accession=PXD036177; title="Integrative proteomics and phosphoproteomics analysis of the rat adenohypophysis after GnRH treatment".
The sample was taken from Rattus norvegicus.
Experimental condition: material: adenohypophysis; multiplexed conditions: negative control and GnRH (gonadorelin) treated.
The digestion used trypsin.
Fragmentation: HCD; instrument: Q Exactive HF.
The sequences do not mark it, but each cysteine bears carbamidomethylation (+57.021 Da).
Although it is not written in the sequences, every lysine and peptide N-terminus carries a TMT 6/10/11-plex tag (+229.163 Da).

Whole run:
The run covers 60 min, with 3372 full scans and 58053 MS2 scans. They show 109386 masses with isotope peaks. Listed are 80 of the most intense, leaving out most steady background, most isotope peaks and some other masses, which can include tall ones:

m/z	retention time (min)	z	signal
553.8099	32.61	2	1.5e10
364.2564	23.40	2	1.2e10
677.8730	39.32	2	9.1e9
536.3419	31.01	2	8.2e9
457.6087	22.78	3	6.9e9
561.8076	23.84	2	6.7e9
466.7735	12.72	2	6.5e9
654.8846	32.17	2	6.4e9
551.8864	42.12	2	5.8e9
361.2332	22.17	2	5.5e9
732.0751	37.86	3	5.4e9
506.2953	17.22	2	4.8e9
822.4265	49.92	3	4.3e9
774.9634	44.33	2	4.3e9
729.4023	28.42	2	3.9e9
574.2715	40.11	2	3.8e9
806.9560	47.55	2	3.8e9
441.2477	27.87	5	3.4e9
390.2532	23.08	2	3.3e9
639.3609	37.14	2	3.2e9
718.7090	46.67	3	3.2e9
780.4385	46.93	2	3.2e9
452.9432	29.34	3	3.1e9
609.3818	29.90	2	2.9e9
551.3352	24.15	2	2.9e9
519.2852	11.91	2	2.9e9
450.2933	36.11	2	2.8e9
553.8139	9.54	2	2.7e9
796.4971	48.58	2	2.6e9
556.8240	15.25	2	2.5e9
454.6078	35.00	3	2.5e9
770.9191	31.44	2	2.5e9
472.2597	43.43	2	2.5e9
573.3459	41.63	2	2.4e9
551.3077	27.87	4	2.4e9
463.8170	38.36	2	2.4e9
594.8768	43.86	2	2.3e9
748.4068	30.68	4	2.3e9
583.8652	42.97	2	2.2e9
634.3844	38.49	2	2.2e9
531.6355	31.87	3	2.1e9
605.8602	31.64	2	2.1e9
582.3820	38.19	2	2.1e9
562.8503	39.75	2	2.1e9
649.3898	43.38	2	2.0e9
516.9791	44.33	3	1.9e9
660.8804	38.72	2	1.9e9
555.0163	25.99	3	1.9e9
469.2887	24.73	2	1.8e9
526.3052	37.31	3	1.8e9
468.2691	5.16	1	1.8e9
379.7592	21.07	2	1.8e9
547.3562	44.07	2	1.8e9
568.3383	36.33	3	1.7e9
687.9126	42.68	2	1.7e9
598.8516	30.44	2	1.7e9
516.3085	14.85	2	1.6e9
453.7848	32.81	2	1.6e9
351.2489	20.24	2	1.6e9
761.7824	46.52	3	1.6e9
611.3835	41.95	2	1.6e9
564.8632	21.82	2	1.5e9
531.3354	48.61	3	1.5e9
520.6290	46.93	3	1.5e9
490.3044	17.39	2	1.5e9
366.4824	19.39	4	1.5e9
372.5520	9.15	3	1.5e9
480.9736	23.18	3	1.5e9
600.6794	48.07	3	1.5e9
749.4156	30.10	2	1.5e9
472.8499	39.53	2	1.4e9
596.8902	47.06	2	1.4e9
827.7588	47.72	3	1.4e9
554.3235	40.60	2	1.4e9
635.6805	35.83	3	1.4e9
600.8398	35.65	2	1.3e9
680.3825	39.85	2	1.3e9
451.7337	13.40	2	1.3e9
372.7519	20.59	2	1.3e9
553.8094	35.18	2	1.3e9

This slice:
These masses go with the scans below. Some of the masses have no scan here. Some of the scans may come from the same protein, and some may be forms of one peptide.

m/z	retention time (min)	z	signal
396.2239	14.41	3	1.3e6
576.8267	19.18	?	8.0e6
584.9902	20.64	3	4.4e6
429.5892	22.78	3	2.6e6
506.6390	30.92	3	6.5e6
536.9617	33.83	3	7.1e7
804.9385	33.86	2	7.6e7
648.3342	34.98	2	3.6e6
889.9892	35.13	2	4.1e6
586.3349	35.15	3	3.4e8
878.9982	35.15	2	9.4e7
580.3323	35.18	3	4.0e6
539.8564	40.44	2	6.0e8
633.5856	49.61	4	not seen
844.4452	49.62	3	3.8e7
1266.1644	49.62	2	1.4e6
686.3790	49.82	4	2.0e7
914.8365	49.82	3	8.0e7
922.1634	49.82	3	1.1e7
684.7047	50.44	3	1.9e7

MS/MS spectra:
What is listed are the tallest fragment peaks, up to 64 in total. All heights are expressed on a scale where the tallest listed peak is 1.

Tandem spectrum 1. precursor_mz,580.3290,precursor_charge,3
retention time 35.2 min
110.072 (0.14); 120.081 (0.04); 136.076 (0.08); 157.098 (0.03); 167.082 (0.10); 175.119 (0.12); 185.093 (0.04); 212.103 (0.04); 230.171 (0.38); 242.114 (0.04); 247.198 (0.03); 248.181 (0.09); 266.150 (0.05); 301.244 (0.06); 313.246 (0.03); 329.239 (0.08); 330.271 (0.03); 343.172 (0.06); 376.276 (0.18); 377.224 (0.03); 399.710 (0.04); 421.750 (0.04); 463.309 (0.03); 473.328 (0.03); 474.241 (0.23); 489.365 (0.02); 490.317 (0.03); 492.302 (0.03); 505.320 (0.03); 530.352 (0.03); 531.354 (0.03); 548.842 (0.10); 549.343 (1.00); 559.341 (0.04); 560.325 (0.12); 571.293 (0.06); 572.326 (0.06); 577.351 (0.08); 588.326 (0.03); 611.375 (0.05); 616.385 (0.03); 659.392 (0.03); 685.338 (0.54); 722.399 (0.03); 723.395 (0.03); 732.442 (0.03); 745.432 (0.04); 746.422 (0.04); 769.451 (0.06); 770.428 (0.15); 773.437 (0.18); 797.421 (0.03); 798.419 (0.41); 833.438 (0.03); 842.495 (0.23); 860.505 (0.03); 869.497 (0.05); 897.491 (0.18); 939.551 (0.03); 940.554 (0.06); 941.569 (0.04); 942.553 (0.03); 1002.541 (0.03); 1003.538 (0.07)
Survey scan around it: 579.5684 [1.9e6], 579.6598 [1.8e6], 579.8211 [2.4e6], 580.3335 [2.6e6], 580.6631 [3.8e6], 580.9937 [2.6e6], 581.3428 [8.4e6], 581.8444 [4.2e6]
Best match: EDPNLVPS[Dehydrated]VSNK, probability 0.90
Source protein: Cytochrome c oxidase subunit 5B, mitochondrial (Cox5b, P12075)
Peak identities: 376.276 is y1; 490.317 is y2; 577.351 is y3; 842.495 is y6; 421.750 is y6²⁺; 941.569 is y7; 474.241 is b2; 571.293 is b3; 685.338 is b4; 798.419 is b5; 897.491 is b6; 559.341 is y3-H2O; 560.325 is y3-NH3; 659.392 is y4-NH3; 770.428 is a5; 869.497 is a6; 266.150 is internal VPS[Dehydrated]; 230.171 is cleaved tag

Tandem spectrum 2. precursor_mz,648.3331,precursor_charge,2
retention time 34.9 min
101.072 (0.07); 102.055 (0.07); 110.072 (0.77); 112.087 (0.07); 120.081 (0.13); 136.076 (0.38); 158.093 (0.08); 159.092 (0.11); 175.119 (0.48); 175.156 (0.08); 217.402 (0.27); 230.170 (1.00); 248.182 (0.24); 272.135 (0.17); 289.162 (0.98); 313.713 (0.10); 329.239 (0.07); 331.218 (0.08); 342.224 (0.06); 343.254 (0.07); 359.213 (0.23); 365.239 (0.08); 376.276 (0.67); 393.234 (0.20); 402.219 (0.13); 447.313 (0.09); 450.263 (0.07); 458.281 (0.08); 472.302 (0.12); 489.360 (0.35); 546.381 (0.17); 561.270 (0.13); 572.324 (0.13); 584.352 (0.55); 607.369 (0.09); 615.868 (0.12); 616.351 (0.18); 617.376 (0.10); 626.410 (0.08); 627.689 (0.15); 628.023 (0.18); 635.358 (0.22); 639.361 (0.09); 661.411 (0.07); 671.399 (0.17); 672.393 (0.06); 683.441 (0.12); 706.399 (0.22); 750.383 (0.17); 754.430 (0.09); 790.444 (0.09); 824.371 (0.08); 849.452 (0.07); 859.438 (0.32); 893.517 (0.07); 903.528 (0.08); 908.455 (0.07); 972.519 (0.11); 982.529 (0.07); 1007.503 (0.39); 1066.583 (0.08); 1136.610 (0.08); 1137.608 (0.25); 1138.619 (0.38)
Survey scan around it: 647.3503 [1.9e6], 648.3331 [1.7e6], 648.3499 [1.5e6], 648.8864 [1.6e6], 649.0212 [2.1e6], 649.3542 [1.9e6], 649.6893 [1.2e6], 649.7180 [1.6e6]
Best match: ELYAWDNR, probability 0.99
Source protein: Protein cordon-bleu (Cobl, D3ZUI5)
Peak identities: 175.119 is y1; 289.162 is y2; 824.371 is y6; 359.213 is b1; 472.302 is b2; 635.358 is b3; 706.399 is b4; 1007.503 is b6; 158.093 is y1-NH3; 272.135 is y2-NH3; 331.218 is a1; 607.369 is a3; 102.055 is immonium E; 112.087 is immonium R-NH3; 136.076 is immonium Y; 159.092 is immonium W; 230.170 is cleaved tag

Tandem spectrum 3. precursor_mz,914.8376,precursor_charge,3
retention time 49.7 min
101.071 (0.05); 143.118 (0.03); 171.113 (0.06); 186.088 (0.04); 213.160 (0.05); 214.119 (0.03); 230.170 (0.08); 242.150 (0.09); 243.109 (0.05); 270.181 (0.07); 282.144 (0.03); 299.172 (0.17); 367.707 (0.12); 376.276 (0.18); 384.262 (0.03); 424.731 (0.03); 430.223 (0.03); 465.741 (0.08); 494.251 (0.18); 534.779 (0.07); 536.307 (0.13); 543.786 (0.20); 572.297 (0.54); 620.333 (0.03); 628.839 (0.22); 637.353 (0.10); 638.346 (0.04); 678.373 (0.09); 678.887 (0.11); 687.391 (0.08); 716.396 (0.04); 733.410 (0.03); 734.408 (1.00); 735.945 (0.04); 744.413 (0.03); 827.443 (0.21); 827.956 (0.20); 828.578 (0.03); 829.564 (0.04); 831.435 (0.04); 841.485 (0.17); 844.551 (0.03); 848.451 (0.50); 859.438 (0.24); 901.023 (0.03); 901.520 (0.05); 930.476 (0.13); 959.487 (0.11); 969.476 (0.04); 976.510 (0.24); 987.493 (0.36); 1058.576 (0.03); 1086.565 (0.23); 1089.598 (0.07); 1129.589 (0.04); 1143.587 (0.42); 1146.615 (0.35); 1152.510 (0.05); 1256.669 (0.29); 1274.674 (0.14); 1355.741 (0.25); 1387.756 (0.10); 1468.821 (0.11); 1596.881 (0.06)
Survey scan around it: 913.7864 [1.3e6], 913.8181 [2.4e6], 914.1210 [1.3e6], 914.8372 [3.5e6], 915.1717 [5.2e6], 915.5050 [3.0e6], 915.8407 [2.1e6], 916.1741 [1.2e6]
Best match: TNELGDAGVGLVLQGLQNPTCK, probability 0.99
Source protein: Ribonuclease inhibitor (Rnh1, P29315)
Peak identities: 376.276 is y1; 536.307 is y2; 637.353 is y3; 734.408 is y4; 367.707 is y4²⁺; 848.451 is y5; 424.731 is y5²⁺; 976.510 is y6; 1089.598 is y7; 1146.615 is y8; 1274.674 is y9; 1387.756 is y10; 687.391 is b4; 744.413 is b5; 859.438 is b6; 930.476 is b7; 987.493 is b8; 1086.565 is b9; 1143.587 is b10; 1256.669 is b11; 1355.741 is b12; 1468.821 is b13; 1596.881 is b14; 620.333 is y3-NH3; 716.396 is y4-H2O; 959.487 is y6-NH3; 1129.589 is y8-NH3; 628.839 is y9-H2O²⁺; 969.476 is b8-H2O; 1058.576 is a9; 143.118 is internal LG-CO; 171.113 is internal LG; 186.088 is internal QG; 213.160 is internal LV; 214.119 is internal GVG; 242.150 is internal LQ; 243.109 is internal QN; 270.181 is internal VGL; 299.172 is internal LQG; 101.071 is immonium Q; 230.170 is cleaved tag

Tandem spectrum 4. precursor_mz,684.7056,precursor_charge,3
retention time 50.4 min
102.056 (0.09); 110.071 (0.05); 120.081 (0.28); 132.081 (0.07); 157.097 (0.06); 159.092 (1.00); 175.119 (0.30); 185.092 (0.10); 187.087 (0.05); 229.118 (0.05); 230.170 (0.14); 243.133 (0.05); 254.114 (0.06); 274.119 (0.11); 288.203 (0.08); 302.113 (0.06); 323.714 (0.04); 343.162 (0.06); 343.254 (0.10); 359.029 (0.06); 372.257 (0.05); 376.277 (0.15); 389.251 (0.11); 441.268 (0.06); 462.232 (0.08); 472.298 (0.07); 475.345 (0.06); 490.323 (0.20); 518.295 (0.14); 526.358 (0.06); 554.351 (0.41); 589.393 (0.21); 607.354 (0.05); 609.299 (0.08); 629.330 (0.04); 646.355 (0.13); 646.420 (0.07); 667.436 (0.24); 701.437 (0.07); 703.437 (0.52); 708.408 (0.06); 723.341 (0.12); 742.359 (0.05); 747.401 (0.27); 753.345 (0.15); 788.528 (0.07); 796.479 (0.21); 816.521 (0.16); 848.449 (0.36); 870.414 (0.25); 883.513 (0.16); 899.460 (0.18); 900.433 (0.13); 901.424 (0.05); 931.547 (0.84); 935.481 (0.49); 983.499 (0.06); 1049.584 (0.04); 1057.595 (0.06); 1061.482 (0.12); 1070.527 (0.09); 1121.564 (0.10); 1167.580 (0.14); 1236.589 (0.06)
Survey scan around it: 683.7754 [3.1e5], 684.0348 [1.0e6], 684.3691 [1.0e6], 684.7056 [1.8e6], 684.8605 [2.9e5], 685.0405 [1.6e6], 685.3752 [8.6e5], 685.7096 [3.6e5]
Best match: LFVGGLDWSTTQETLR, probability 0.99
Source protein: DAZ-associated protein 1 (Dazap1, A0A8J8XF56)
Peak identities: 175.119 is y1; 288.203 is y2; 389.251 is y3; 518.295 is y4; 646.355 is y5; 747.401 is y6; 848.449 is y7; 935.481 is y8; 1121.564 is y9; 1236.589 is y10; 343.254 is b1; 490.323 is b2; 589.393 is b3; 646.420 is b4; 703.437 is b5; 816.521 is b6; 931.547 is b7; 629.330 is y5-NH3; 788.528 is a6; 157.097 is internal VG; 229.118 is internal LD; 274.119 is internal WS; 302.113 is internal DW; 343.162 is internal GGLD; 102.056 is immonium E; 120.081 is immonium F; 159.092 is immonium W; 230.170 is cleaved tag

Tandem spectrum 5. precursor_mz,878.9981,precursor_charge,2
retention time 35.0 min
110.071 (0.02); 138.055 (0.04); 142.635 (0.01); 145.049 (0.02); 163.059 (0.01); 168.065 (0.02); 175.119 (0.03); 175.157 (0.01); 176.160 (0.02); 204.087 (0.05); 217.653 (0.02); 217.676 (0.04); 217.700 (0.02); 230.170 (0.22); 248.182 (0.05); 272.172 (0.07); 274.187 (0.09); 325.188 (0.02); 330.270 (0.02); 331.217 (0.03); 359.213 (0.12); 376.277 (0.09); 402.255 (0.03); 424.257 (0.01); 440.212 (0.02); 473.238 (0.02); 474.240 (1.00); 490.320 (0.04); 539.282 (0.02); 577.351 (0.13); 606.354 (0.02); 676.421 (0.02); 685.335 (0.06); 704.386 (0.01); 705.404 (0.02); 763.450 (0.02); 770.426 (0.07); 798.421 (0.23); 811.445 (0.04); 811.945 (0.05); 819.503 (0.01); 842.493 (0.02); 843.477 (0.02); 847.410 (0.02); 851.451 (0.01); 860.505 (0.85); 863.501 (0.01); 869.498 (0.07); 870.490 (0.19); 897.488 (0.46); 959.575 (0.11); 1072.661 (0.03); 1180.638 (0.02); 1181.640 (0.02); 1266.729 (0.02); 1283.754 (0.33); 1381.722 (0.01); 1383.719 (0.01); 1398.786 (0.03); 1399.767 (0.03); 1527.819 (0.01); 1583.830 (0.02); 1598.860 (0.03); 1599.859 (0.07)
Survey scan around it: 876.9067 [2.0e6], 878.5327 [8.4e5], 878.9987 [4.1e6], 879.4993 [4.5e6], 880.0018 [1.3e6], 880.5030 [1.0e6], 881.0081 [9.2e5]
Relative to scan 1, this peptide measures about 18.02 Da heavier. Recurring here: that scan's b2, b4, b5, b6, y1, y2 and y3. Moved by the same mass: that scan's y6 to 860.505, y7 to 959.575.
Best match: EDPNLVPSVSNK, probability 0.99
Source protein: Cytochrome c oxidase subunit 5B, mitochondrial (Cox5b, P12075)
Peak identities: 376.277 is y1; 490.320 is y2; 577.351 is y3; 676.421 is y4; 763.450 is y5; 860.505 is y6; 959.575 is y7; 1072.661 is y8; 1283.754 is y10; 1398.786 is y11; 359.213 is b1; 474.240 is b2; 685.335 is b4; 798.421 is b5; 897.488 is b6; 1180.638 is b9; 1381.722 is b11; 842.493 is y6-H2O; 843.477 is y6-NH3; 1266.729 is y10-NH3; 331.217 is a1; 770.426 is a5; 869.498 is a6; 870.490 is precursor-NH3²⁺; 325.188 is internal PNL; 424.257 is internal PNLV; 440.212 is internal DPNL; 230.170 is cleaved tag; 1181.640 is b9 isotope

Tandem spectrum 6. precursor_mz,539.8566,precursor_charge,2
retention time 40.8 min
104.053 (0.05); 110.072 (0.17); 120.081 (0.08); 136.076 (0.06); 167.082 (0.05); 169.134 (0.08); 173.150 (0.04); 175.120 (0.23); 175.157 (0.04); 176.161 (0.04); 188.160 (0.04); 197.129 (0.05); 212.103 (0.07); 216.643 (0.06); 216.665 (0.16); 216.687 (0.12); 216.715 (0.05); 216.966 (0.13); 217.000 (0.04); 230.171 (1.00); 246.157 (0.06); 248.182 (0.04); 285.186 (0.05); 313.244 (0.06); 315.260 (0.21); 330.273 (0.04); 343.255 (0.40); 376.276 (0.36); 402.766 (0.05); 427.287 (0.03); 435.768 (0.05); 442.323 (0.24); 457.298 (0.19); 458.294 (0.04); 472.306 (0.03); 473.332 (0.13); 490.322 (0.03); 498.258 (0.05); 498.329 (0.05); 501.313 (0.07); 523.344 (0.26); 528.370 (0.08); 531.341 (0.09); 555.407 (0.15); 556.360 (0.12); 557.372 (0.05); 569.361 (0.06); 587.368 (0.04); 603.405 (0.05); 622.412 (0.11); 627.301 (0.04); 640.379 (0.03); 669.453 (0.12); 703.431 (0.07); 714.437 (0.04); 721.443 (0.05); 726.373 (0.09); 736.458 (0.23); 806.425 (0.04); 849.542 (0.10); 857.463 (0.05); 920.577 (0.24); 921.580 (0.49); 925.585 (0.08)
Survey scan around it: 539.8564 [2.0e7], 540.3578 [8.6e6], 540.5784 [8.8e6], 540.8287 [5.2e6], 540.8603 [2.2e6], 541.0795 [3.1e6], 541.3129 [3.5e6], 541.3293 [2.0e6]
Best match: no confident match
A peptide near this m/z would explain some peaks: IVLNPNKPVVEWHR [z=4] - 175.120 is y1; 442.323 is b2; 498.258 is y3; 555.407 is b3; 627.301 is y4; 669.453 is b4; 726.373 is y5

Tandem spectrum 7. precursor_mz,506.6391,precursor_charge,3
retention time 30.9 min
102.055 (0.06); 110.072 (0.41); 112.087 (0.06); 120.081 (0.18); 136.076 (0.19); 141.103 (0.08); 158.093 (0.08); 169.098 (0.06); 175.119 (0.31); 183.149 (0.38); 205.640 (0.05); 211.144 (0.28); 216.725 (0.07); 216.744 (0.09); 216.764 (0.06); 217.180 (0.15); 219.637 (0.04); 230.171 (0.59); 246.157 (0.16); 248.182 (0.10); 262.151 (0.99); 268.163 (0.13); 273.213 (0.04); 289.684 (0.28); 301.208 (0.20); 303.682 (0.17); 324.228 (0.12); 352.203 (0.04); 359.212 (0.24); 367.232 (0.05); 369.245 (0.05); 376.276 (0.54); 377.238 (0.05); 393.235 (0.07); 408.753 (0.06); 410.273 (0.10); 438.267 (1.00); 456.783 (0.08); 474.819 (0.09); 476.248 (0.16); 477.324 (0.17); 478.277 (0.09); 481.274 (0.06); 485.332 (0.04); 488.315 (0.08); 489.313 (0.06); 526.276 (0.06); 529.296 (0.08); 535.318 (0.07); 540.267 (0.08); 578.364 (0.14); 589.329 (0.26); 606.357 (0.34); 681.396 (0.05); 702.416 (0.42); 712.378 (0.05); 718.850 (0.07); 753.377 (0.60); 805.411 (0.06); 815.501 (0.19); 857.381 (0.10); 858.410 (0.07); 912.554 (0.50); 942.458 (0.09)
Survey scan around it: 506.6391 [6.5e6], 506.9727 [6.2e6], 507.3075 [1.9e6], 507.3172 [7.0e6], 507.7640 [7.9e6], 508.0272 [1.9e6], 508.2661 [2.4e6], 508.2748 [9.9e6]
Best match: AHPAPLLLTEAR, probability 0.99
Source protein: Protein cordon-bleu (Cobl, D3ZUI5)
Peak identities: 175.119 is y1; 246.157 is y2; 476.248 is y4; 589.329 is y5; 702.416 is y6; 815.501 is y7; 912.554 is y8; 456.783 is y8²⁺; 301.208 is b1; 438.267 is b2; 219.637 is b2²⁺; 535.318 is b3; 268.163 is b3²⁺; 606.357 is b4; 303.682 is b4²⁺; 408.753 is b6²⁺; 158.093 is y1-NH3; 273.213 is a1; 410.273 is a2; 578.364 is a4; 141.103 is internal PA-CO; 169.098 is internal PA; 183.149 is internal PL-CO; 211.144 is internal PL; 324.228 is internal PLL; 102.055 is immonium E; 110.072 is immonium H; 112.087 is immonium R-NH3; 230.171 is cleaved tag

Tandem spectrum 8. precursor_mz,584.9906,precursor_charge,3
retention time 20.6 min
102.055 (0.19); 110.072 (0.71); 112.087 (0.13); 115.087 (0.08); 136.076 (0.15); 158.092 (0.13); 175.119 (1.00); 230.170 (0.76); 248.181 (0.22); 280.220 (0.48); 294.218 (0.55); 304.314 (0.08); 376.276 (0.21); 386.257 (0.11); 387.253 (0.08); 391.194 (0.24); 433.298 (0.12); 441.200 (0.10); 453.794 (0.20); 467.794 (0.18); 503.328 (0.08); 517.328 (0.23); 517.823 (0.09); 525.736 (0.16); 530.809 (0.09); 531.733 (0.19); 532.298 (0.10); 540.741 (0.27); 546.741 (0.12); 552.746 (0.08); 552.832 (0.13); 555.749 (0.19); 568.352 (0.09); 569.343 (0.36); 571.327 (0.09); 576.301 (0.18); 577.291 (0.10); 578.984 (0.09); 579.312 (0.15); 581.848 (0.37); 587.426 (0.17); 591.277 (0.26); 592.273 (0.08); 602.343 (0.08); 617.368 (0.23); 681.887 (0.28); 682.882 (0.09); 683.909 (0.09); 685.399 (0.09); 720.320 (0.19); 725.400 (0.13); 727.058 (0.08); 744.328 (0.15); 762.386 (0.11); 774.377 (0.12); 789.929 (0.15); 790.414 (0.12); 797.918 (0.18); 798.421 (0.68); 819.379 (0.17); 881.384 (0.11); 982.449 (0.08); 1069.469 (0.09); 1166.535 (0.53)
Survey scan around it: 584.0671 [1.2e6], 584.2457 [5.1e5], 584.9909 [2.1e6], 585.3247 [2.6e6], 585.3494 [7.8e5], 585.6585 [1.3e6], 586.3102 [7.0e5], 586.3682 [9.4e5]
Best match: KPSYVEAESER, probability 0.99
Source protein: Protein cordon-bleu (Cobl, D3ZUI5)
Peak identities: 175.119 is y1; 391.194 is y3; 591.277 is y5; 720.320 is y6; 819.379 is y7; 982.449 is y8; 1069.469 is y9; 1166.535 is y10; 587.426 is b1; 294.218 is b1²⁺; 386.257 is b3²⁺; 467.794 is b4²⁺; 517.328 is b5²⁺; 581.848 is b6²⁺; 617.368 is b7²⁺; 681.887 is b8²⁺; 725.400 is b9²⁺; 789.929 is b10²⁺; 158.092 is y1-NH3; 578.984 is precursor-H2O³⁺; 579.312 is precursor-NH3³⁺; 102.055 is immonium E; 112.087 is immonium R-NH3; 136.076 is immonium Y; 230.170 is cleaved tag

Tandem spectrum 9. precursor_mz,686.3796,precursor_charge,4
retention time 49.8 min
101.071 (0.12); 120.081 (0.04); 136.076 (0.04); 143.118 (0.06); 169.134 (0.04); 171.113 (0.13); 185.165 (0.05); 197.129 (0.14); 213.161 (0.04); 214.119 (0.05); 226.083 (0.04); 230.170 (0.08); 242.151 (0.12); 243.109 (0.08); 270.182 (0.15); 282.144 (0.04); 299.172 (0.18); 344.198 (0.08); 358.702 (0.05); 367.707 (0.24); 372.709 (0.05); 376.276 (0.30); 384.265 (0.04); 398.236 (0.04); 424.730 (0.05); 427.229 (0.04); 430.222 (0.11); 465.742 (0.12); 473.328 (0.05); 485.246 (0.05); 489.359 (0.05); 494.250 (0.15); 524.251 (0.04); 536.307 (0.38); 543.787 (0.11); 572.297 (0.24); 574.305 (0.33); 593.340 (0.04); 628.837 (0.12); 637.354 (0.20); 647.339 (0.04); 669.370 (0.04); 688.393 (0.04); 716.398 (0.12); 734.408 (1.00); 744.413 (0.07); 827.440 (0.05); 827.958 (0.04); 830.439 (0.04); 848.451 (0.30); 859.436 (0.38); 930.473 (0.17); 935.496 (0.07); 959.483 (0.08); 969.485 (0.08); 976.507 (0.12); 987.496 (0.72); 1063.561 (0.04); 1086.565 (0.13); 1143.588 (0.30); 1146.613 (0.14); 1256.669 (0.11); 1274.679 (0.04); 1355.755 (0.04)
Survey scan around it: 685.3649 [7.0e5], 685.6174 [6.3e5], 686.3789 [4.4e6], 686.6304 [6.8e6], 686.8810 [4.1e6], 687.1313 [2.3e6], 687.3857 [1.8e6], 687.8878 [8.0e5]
The same neutral mass as scan 3, at another charge and at about the same time. Recurring here: that scan's y3, y4, y4²⁺, y5, y5²⁺, y6, y8 and y9.
Best match: TNELGDAGVGLVLQGLQNPTCK, probability 0.99
Source protein: Ribonuclease inhibitor (Rnh1, P29315)
Peak identities: 376.276 is y1; 536.307 is y2; 637.354 is y3; 734.408 is y4; 367.707 is y4²⁺; 848.451 is y5; 424.730 is y5²⁺; 976.507 is y6; 1146.613 is y8; 1274.679 is y9; 574.305 is b3; 744.413 is b5; 859.436 is b6; 930.473 is b7; 987.496 is b8; 1086.565 is b9; 1143.588 is b10; 1256.669 is b11; 716.398 is y4-H2O; 358.702 is y4-H2O²⁺; 830.439 is y5-H2O; 959.483 is y6-NH3; 628.837 is y9-H2O²⁺; 969.485 is b8-H2O; 143.118 is internal LG-CO; 171.113 is internal LG; 185.165 is internal LV-CO; 213.161 is internal LV; 214.119 is internal GVG; 242.151 is internal LQ; 243.109 is internal QN; 270.182 is internal VGL; 299.172 is internal LQG; 427.229 is internal QGLQ; 101.071 is immonium Q; 230.170 is cleaved tag

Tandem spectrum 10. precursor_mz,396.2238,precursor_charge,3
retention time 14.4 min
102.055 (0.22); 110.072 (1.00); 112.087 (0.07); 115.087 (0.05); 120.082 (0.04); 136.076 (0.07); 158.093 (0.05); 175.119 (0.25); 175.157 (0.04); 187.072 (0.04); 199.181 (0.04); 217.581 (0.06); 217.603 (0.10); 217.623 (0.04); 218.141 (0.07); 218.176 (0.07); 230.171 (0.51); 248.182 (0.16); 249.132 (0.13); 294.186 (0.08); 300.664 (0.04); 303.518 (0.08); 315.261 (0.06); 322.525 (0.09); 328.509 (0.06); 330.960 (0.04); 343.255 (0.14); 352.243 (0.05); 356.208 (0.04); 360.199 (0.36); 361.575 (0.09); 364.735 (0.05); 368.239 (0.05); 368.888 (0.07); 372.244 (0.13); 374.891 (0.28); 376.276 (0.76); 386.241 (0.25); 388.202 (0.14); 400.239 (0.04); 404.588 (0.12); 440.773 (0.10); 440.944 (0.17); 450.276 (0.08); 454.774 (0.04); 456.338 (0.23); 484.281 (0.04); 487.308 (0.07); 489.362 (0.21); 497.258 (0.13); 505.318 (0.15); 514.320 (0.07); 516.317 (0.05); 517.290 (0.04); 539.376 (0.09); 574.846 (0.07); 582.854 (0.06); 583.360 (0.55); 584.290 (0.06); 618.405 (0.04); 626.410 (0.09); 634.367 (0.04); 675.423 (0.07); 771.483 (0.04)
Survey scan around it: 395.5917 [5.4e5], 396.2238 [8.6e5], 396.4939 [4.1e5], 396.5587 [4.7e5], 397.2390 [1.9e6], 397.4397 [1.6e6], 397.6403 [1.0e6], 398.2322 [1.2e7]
Best match: LLM[Oxidation]SHGQR, probability 0.99
Source protein: Periodic tryptophan protein 2 homolog (Pwp2, D3ZV54)
Peak identities: 175.119 is y1; 360.199 is y3; 497.258 is y4; 249.132 is y4²⁺; 584.290 is y5; 343.255 is b1; 456.338 is b2; 158.093 is y1-NH3; 539.376 is b3-CH4SO; 626.410 is b4-CH4SO; 315.261 is a1; 374.891 is precursor-CH4SO³⁺; 110.072 is immonium H; 112.087 is immonium R-NH3; 230.171 is cleaved tag

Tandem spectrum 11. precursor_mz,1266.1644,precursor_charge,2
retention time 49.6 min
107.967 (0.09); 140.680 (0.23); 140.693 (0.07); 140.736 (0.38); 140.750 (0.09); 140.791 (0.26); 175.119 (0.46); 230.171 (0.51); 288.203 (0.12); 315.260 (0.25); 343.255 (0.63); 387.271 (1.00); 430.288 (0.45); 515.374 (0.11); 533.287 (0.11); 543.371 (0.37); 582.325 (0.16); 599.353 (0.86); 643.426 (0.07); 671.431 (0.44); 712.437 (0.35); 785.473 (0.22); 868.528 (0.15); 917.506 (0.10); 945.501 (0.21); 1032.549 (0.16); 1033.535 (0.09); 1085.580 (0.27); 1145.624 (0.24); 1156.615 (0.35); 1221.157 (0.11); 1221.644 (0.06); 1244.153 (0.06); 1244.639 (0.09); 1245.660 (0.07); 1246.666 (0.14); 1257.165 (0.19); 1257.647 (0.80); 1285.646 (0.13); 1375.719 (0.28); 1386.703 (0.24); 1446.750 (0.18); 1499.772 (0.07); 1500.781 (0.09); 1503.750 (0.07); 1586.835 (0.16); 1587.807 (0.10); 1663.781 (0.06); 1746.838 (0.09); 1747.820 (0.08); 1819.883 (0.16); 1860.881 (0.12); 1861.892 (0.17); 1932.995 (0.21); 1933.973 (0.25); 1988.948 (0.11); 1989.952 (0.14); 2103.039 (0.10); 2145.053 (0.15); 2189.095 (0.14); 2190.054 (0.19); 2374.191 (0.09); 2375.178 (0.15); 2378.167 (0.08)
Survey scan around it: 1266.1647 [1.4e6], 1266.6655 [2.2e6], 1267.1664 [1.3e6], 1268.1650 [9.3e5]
Best match: LSLQNCSLTEAGCGVLPDVLR, probability 0.99
Source protein: Ribonuclease inhibitor (Rnh1, P29315)
Peak identities: 175.119 is y1; 288.203 is y2; 387.271 is y3; 599.353 is y5; 712.437 is y6; 868.528 is y8; 1085.580 is y10; 1156.615 is y11; 1285.646 is y12; 1386.703 is y13; 1499.772 is y14; 1586.835 is y15; 1746.838 is y16; 1860.881 is y17; 1988.948 is y18; 2189.095 is y20; 343.255 is b1; 430.288 is b2; 543.371 is b3; 671.431 is b4; 785.473 is b5; 945.501 is b6; 1032.549 is b7; 1145.624 is b8; 1246.666 is b9; 1375.719 is b10; 1446.750 is b11; 1503.750 is b12; 1663.781 is b13; 1819.883 is b15; 1932.995 is b16; 2145.053 is b18; 582.325 is y5-NH3; 315.260 is a1; 515.374 is a3; 917.506 is a6; 1257.165 is precursor-H2O²⁺; 1257.647 is precursor-NH3²⁺; 230.171 is cleaved tag; 1500.781 is y14 isotope; 1861.892 is y17 isotope; 1989.952 is y18 isotope

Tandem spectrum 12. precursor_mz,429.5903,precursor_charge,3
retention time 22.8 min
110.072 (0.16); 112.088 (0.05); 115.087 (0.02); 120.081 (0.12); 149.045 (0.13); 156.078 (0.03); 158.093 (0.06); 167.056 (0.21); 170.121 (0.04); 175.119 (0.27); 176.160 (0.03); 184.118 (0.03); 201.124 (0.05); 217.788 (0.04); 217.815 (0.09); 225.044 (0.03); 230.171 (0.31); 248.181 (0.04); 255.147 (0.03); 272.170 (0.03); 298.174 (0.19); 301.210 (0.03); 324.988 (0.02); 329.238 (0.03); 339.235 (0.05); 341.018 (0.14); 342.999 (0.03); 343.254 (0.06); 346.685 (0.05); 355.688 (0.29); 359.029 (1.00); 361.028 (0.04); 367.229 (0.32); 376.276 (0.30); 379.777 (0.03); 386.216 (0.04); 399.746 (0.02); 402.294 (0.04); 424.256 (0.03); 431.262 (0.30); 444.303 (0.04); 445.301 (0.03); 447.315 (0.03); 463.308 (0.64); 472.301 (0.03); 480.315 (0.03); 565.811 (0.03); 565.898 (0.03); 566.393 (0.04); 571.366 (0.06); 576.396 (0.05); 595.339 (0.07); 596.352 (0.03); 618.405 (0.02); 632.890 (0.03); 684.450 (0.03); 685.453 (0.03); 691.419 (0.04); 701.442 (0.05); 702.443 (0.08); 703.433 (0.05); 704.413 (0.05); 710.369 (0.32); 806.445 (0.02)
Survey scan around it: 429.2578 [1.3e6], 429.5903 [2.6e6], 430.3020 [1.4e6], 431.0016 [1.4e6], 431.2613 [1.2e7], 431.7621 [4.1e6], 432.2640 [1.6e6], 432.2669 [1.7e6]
Best match: HLDDISK as its M+1 isotope, probability 0.99
Source protein: Periodic tryptophan protein 2 homolog (Pwp2, D3ZV54)
Peak identities: 376.276 is y1; 463.308 is y2; 576.396 is y3; 691.419 is y4; 806.445 is y5; 367.229 is b1; 184.118 is b1²⁺; 480.315 is b2; 595.339 is b3; 298.174 is b3²⁺; 710.369 is b4; 355.688 is b4²⁺; 445.301 is y2-H2O; 346.685 is b4-H2O²⁺; 339.235 is a1; 110.072 is immonium H; 230.171 is cleaved tag

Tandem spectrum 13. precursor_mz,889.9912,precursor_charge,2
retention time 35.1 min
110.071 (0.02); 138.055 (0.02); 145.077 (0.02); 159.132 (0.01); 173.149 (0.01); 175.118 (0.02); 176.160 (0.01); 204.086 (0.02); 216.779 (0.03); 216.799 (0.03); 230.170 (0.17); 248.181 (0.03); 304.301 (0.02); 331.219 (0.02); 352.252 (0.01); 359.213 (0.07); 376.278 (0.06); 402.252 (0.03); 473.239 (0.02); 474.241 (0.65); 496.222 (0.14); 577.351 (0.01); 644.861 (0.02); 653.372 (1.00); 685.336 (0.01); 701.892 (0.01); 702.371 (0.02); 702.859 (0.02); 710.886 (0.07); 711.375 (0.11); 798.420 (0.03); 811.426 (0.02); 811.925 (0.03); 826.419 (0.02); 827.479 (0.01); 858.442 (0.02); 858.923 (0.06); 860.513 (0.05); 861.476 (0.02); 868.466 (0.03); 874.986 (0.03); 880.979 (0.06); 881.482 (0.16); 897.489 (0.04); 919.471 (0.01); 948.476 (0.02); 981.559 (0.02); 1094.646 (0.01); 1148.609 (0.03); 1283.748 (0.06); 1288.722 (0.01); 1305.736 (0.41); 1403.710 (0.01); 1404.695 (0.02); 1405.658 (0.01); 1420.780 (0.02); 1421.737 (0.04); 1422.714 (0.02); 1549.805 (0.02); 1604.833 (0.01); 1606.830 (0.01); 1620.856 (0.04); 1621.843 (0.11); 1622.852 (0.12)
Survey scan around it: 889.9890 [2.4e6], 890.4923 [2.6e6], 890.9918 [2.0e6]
Best match: not identified

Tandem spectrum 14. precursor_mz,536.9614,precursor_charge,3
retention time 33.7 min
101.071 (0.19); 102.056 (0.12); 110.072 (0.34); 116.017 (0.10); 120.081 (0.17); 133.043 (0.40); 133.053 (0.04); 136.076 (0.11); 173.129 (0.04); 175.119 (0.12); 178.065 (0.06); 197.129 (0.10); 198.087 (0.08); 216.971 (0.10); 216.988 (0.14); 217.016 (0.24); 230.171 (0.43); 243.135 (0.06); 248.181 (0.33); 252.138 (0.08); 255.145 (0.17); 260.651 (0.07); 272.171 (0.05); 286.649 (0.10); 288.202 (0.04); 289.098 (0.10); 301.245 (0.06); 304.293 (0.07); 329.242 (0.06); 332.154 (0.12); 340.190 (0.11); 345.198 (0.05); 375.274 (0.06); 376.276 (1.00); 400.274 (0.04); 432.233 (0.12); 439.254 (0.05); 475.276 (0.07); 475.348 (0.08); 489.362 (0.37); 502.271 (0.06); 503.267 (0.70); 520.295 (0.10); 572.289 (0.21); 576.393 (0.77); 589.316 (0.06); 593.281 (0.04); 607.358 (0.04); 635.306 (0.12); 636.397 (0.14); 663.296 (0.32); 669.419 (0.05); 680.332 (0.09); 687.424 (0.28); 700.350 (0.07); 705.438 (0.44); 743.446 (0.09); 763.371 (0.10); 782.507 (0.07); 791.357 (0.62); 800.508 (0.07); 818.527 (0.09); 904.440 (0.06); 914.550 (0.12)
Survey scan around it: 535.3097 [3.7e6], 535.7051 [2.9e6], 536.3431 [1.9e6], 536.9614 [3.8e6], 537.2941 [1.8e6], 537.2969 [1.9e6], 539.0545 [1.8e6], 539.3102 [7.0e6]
Best match: DSACQLESLK, probability 0.99
Source protein: Ribonuclease inhibitor (Rnh1, P29315)
Peak identities: 376.276 is y1; 489.362 is y2; 576.393 is y3; 705.438 is y4; 818.527 is y5; 345.198 is b1; 432.233 is b2; 503.267 is b3; 663.296 is b4; 791.357 is b5; 904.440 is b6; 687.424 is y4-H2O; 800.508 is y5-H2O; 475.276 is a3; 635.306 is a4; 243.135 is internal LE; 289.098 is internal CQ; 101.071 is immonium Q; 102.056 is immonium E; 133.043 is immonium C(cam); 230.171 is cleaved tag

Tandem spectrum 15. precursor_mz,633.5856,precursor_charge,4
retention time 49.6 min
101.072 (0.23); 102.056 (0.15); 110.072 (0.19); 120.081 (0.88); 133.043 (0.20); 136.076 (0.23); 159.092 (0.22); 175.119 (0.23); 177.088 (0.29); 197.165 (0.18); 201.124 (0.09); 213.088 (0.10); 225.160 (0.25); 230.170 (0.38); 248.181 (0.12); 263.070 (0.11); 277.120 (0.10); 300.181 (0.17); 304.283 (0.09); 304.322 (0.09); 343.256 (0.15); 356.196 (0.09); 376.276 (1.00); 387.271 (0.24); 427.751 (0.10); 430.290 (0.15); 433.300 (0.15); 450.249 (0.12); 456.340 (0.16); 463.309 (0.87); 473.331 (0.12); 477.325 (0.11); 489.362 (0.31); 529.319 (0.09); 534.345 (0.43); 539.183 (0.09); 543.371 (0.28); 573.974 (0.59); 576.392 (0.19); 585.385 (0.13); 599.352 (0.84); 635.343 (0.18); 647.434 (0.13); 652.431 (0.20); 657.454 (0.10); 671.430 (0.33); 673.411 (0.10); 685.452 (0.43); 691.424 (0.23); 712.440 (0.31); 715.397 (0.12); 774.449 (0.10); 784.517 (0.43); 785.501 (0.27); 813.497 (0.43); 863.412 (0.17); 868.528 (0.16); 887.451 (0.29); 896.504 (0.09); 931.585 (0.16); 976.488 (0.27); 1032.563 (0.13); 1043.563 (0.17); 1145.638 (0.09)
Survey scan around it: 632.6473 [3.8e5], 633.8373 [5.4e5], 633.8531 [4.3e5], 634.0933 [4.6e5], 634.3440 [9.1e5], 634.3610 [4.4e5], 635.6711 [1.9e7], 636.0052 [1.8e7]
The same neutral mass as scan 11, at another charge and at about the same time. Recurring here: that scan's b3, b4, b8, y1, y3, y5, y6 and y8.
Best match: LSLQNCSLTEAGCGVLPDVLR, probability 0.99
Source protein: Ribonuclease inhibitor (Rnh1, P29315)
Peak identities: 175.119 is y1; 387.271 is y3; 599.352 is y5; 300.181 is y5²⁺; 712.440 is y6; 868.528 is y8; 343.256 is b1; 430.290 is b2; 543.371 is b3; 671.430 is b4; 1145.638 is b8; 101.072 is immonium Q; 102.056 is immonium E; 133.043 is immonium C(cam); 230.170 is cleaved tag
Probable co-eluting peptide: EIGWGDVGGWTGQGGSILGTK [z=4] - 376.276 is y1; 477.325 is y2; 529.319 is b3; 534.345 is y3; 647.434 is y4; 715.397 is b4; 887.451 is b6

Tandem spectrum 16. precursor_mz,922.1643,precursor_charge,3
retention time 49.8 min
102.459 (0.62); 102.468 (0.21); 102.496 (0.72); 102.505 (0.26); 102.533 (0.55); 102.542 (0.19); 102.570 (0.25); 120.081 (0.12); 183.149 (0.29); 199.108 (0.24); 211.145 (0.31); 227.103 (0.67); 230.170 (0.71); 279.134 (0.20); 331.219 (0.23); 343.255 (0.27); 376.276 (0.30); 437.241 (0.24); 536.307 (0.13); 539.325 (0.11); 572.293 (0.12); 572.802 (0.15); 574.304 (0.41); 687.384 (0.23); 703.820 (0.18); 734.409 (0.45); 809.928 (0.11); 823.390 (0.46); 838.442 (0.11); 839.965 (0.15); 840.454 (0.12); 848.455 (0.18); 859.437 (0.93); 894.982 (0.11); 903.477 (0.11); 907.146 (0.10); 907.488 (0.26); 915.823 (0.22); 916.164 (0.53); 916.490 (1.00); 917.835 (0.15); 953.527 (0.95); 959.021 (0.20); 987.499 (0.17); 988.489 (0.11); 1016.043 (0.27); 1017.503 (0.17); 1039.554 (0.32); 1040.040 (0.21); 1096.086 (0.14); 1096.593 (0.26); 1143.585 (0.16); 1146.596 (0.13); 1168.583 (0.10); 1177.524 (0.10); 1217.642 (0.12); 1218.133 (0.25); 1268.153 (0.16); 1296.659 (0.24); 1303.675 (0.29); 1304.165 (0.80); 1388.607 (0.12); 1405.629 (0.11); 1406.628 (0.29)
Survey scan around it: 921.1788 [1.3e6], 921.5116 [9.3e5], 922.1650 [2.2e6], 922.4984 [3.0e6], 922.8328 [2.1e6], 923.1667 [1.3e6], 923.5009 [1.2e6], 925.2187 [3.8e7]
Best match: no peptide assigned

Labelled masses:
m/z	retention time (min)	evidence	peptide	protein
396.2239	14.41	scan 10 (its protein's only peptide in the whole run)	LLM[Oxidation]SHGQR	Pwp2 (rests on one peptide)
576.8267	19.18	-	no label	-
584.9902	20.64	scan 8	KPSYVEAESER	Cobl
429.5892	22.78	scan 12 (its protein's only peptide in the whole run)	HLDDISK as its M+1 isotope	Pwp2 (rests on one peptide)
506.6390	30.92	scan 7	AHPAPLLLTEAR	Cobl
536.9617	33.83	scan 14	DSACQLESLK	Rnh1
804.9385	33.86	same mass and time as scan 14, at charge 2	DSACQLESLK	Rnh1
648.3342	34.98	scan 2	ELYAWDNR	Cobl
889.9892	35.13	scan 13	no label	-
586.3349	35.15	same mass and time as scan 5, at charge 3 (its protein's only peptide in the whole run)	EDPNLVPSVSNK	Cox5b (rests on one peptide)
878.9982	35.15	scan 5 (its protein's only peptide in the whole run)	EDPNLVPSVSNK	Cox5b (rests on one peptide)
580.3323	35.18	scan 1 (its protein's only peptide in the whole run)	EDPNLVPS[Dehydrated]VSNK	Cox5b (rests on one peptide)
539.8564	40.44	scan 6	no label	-
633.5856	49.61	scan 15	LSLQNCSLTEAGCGVLPDVLR	Rnh1
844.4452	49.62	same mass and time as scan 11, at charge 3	LSLQNCSLTEAGCGVLPDVLR	Rnh1
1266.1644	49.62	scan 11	LSLQNCSLTEAGCGVLPDVLR	Rnh1
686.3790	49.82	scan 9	TNELGDAGVGLVLQGLQNPTCK	Rnh1
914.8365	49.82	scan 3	TNELGDAGVGLVLQGLQNPTCK	Rnh1
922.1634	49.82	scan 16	no label	-
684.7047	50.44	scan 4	LFVGGLDWSTTQETLR	Dazap1

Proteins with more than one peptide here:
- Scans 2, 7 and 8: 3 peptides of Protein cordon-bleu (Cobl, D3ZUI5). These scans cover residues 204-211, 891-902 and 1012-1022 of its 1133 residues.
- Scans 3, 9, 11, 14 and 15: 3 peptides of Ribonuclease inhibitor (Rnh1, P29315). These scans cover residues 60-81, 85-105 and 191-200 of its 456 residues.
- Scans 10 and 12: 2 peptides of Periodic tryptophan protein 2 homolog (Pwp2, D3ZV54). These scans cover residues 828-835 and 857-863 of its 920 residues.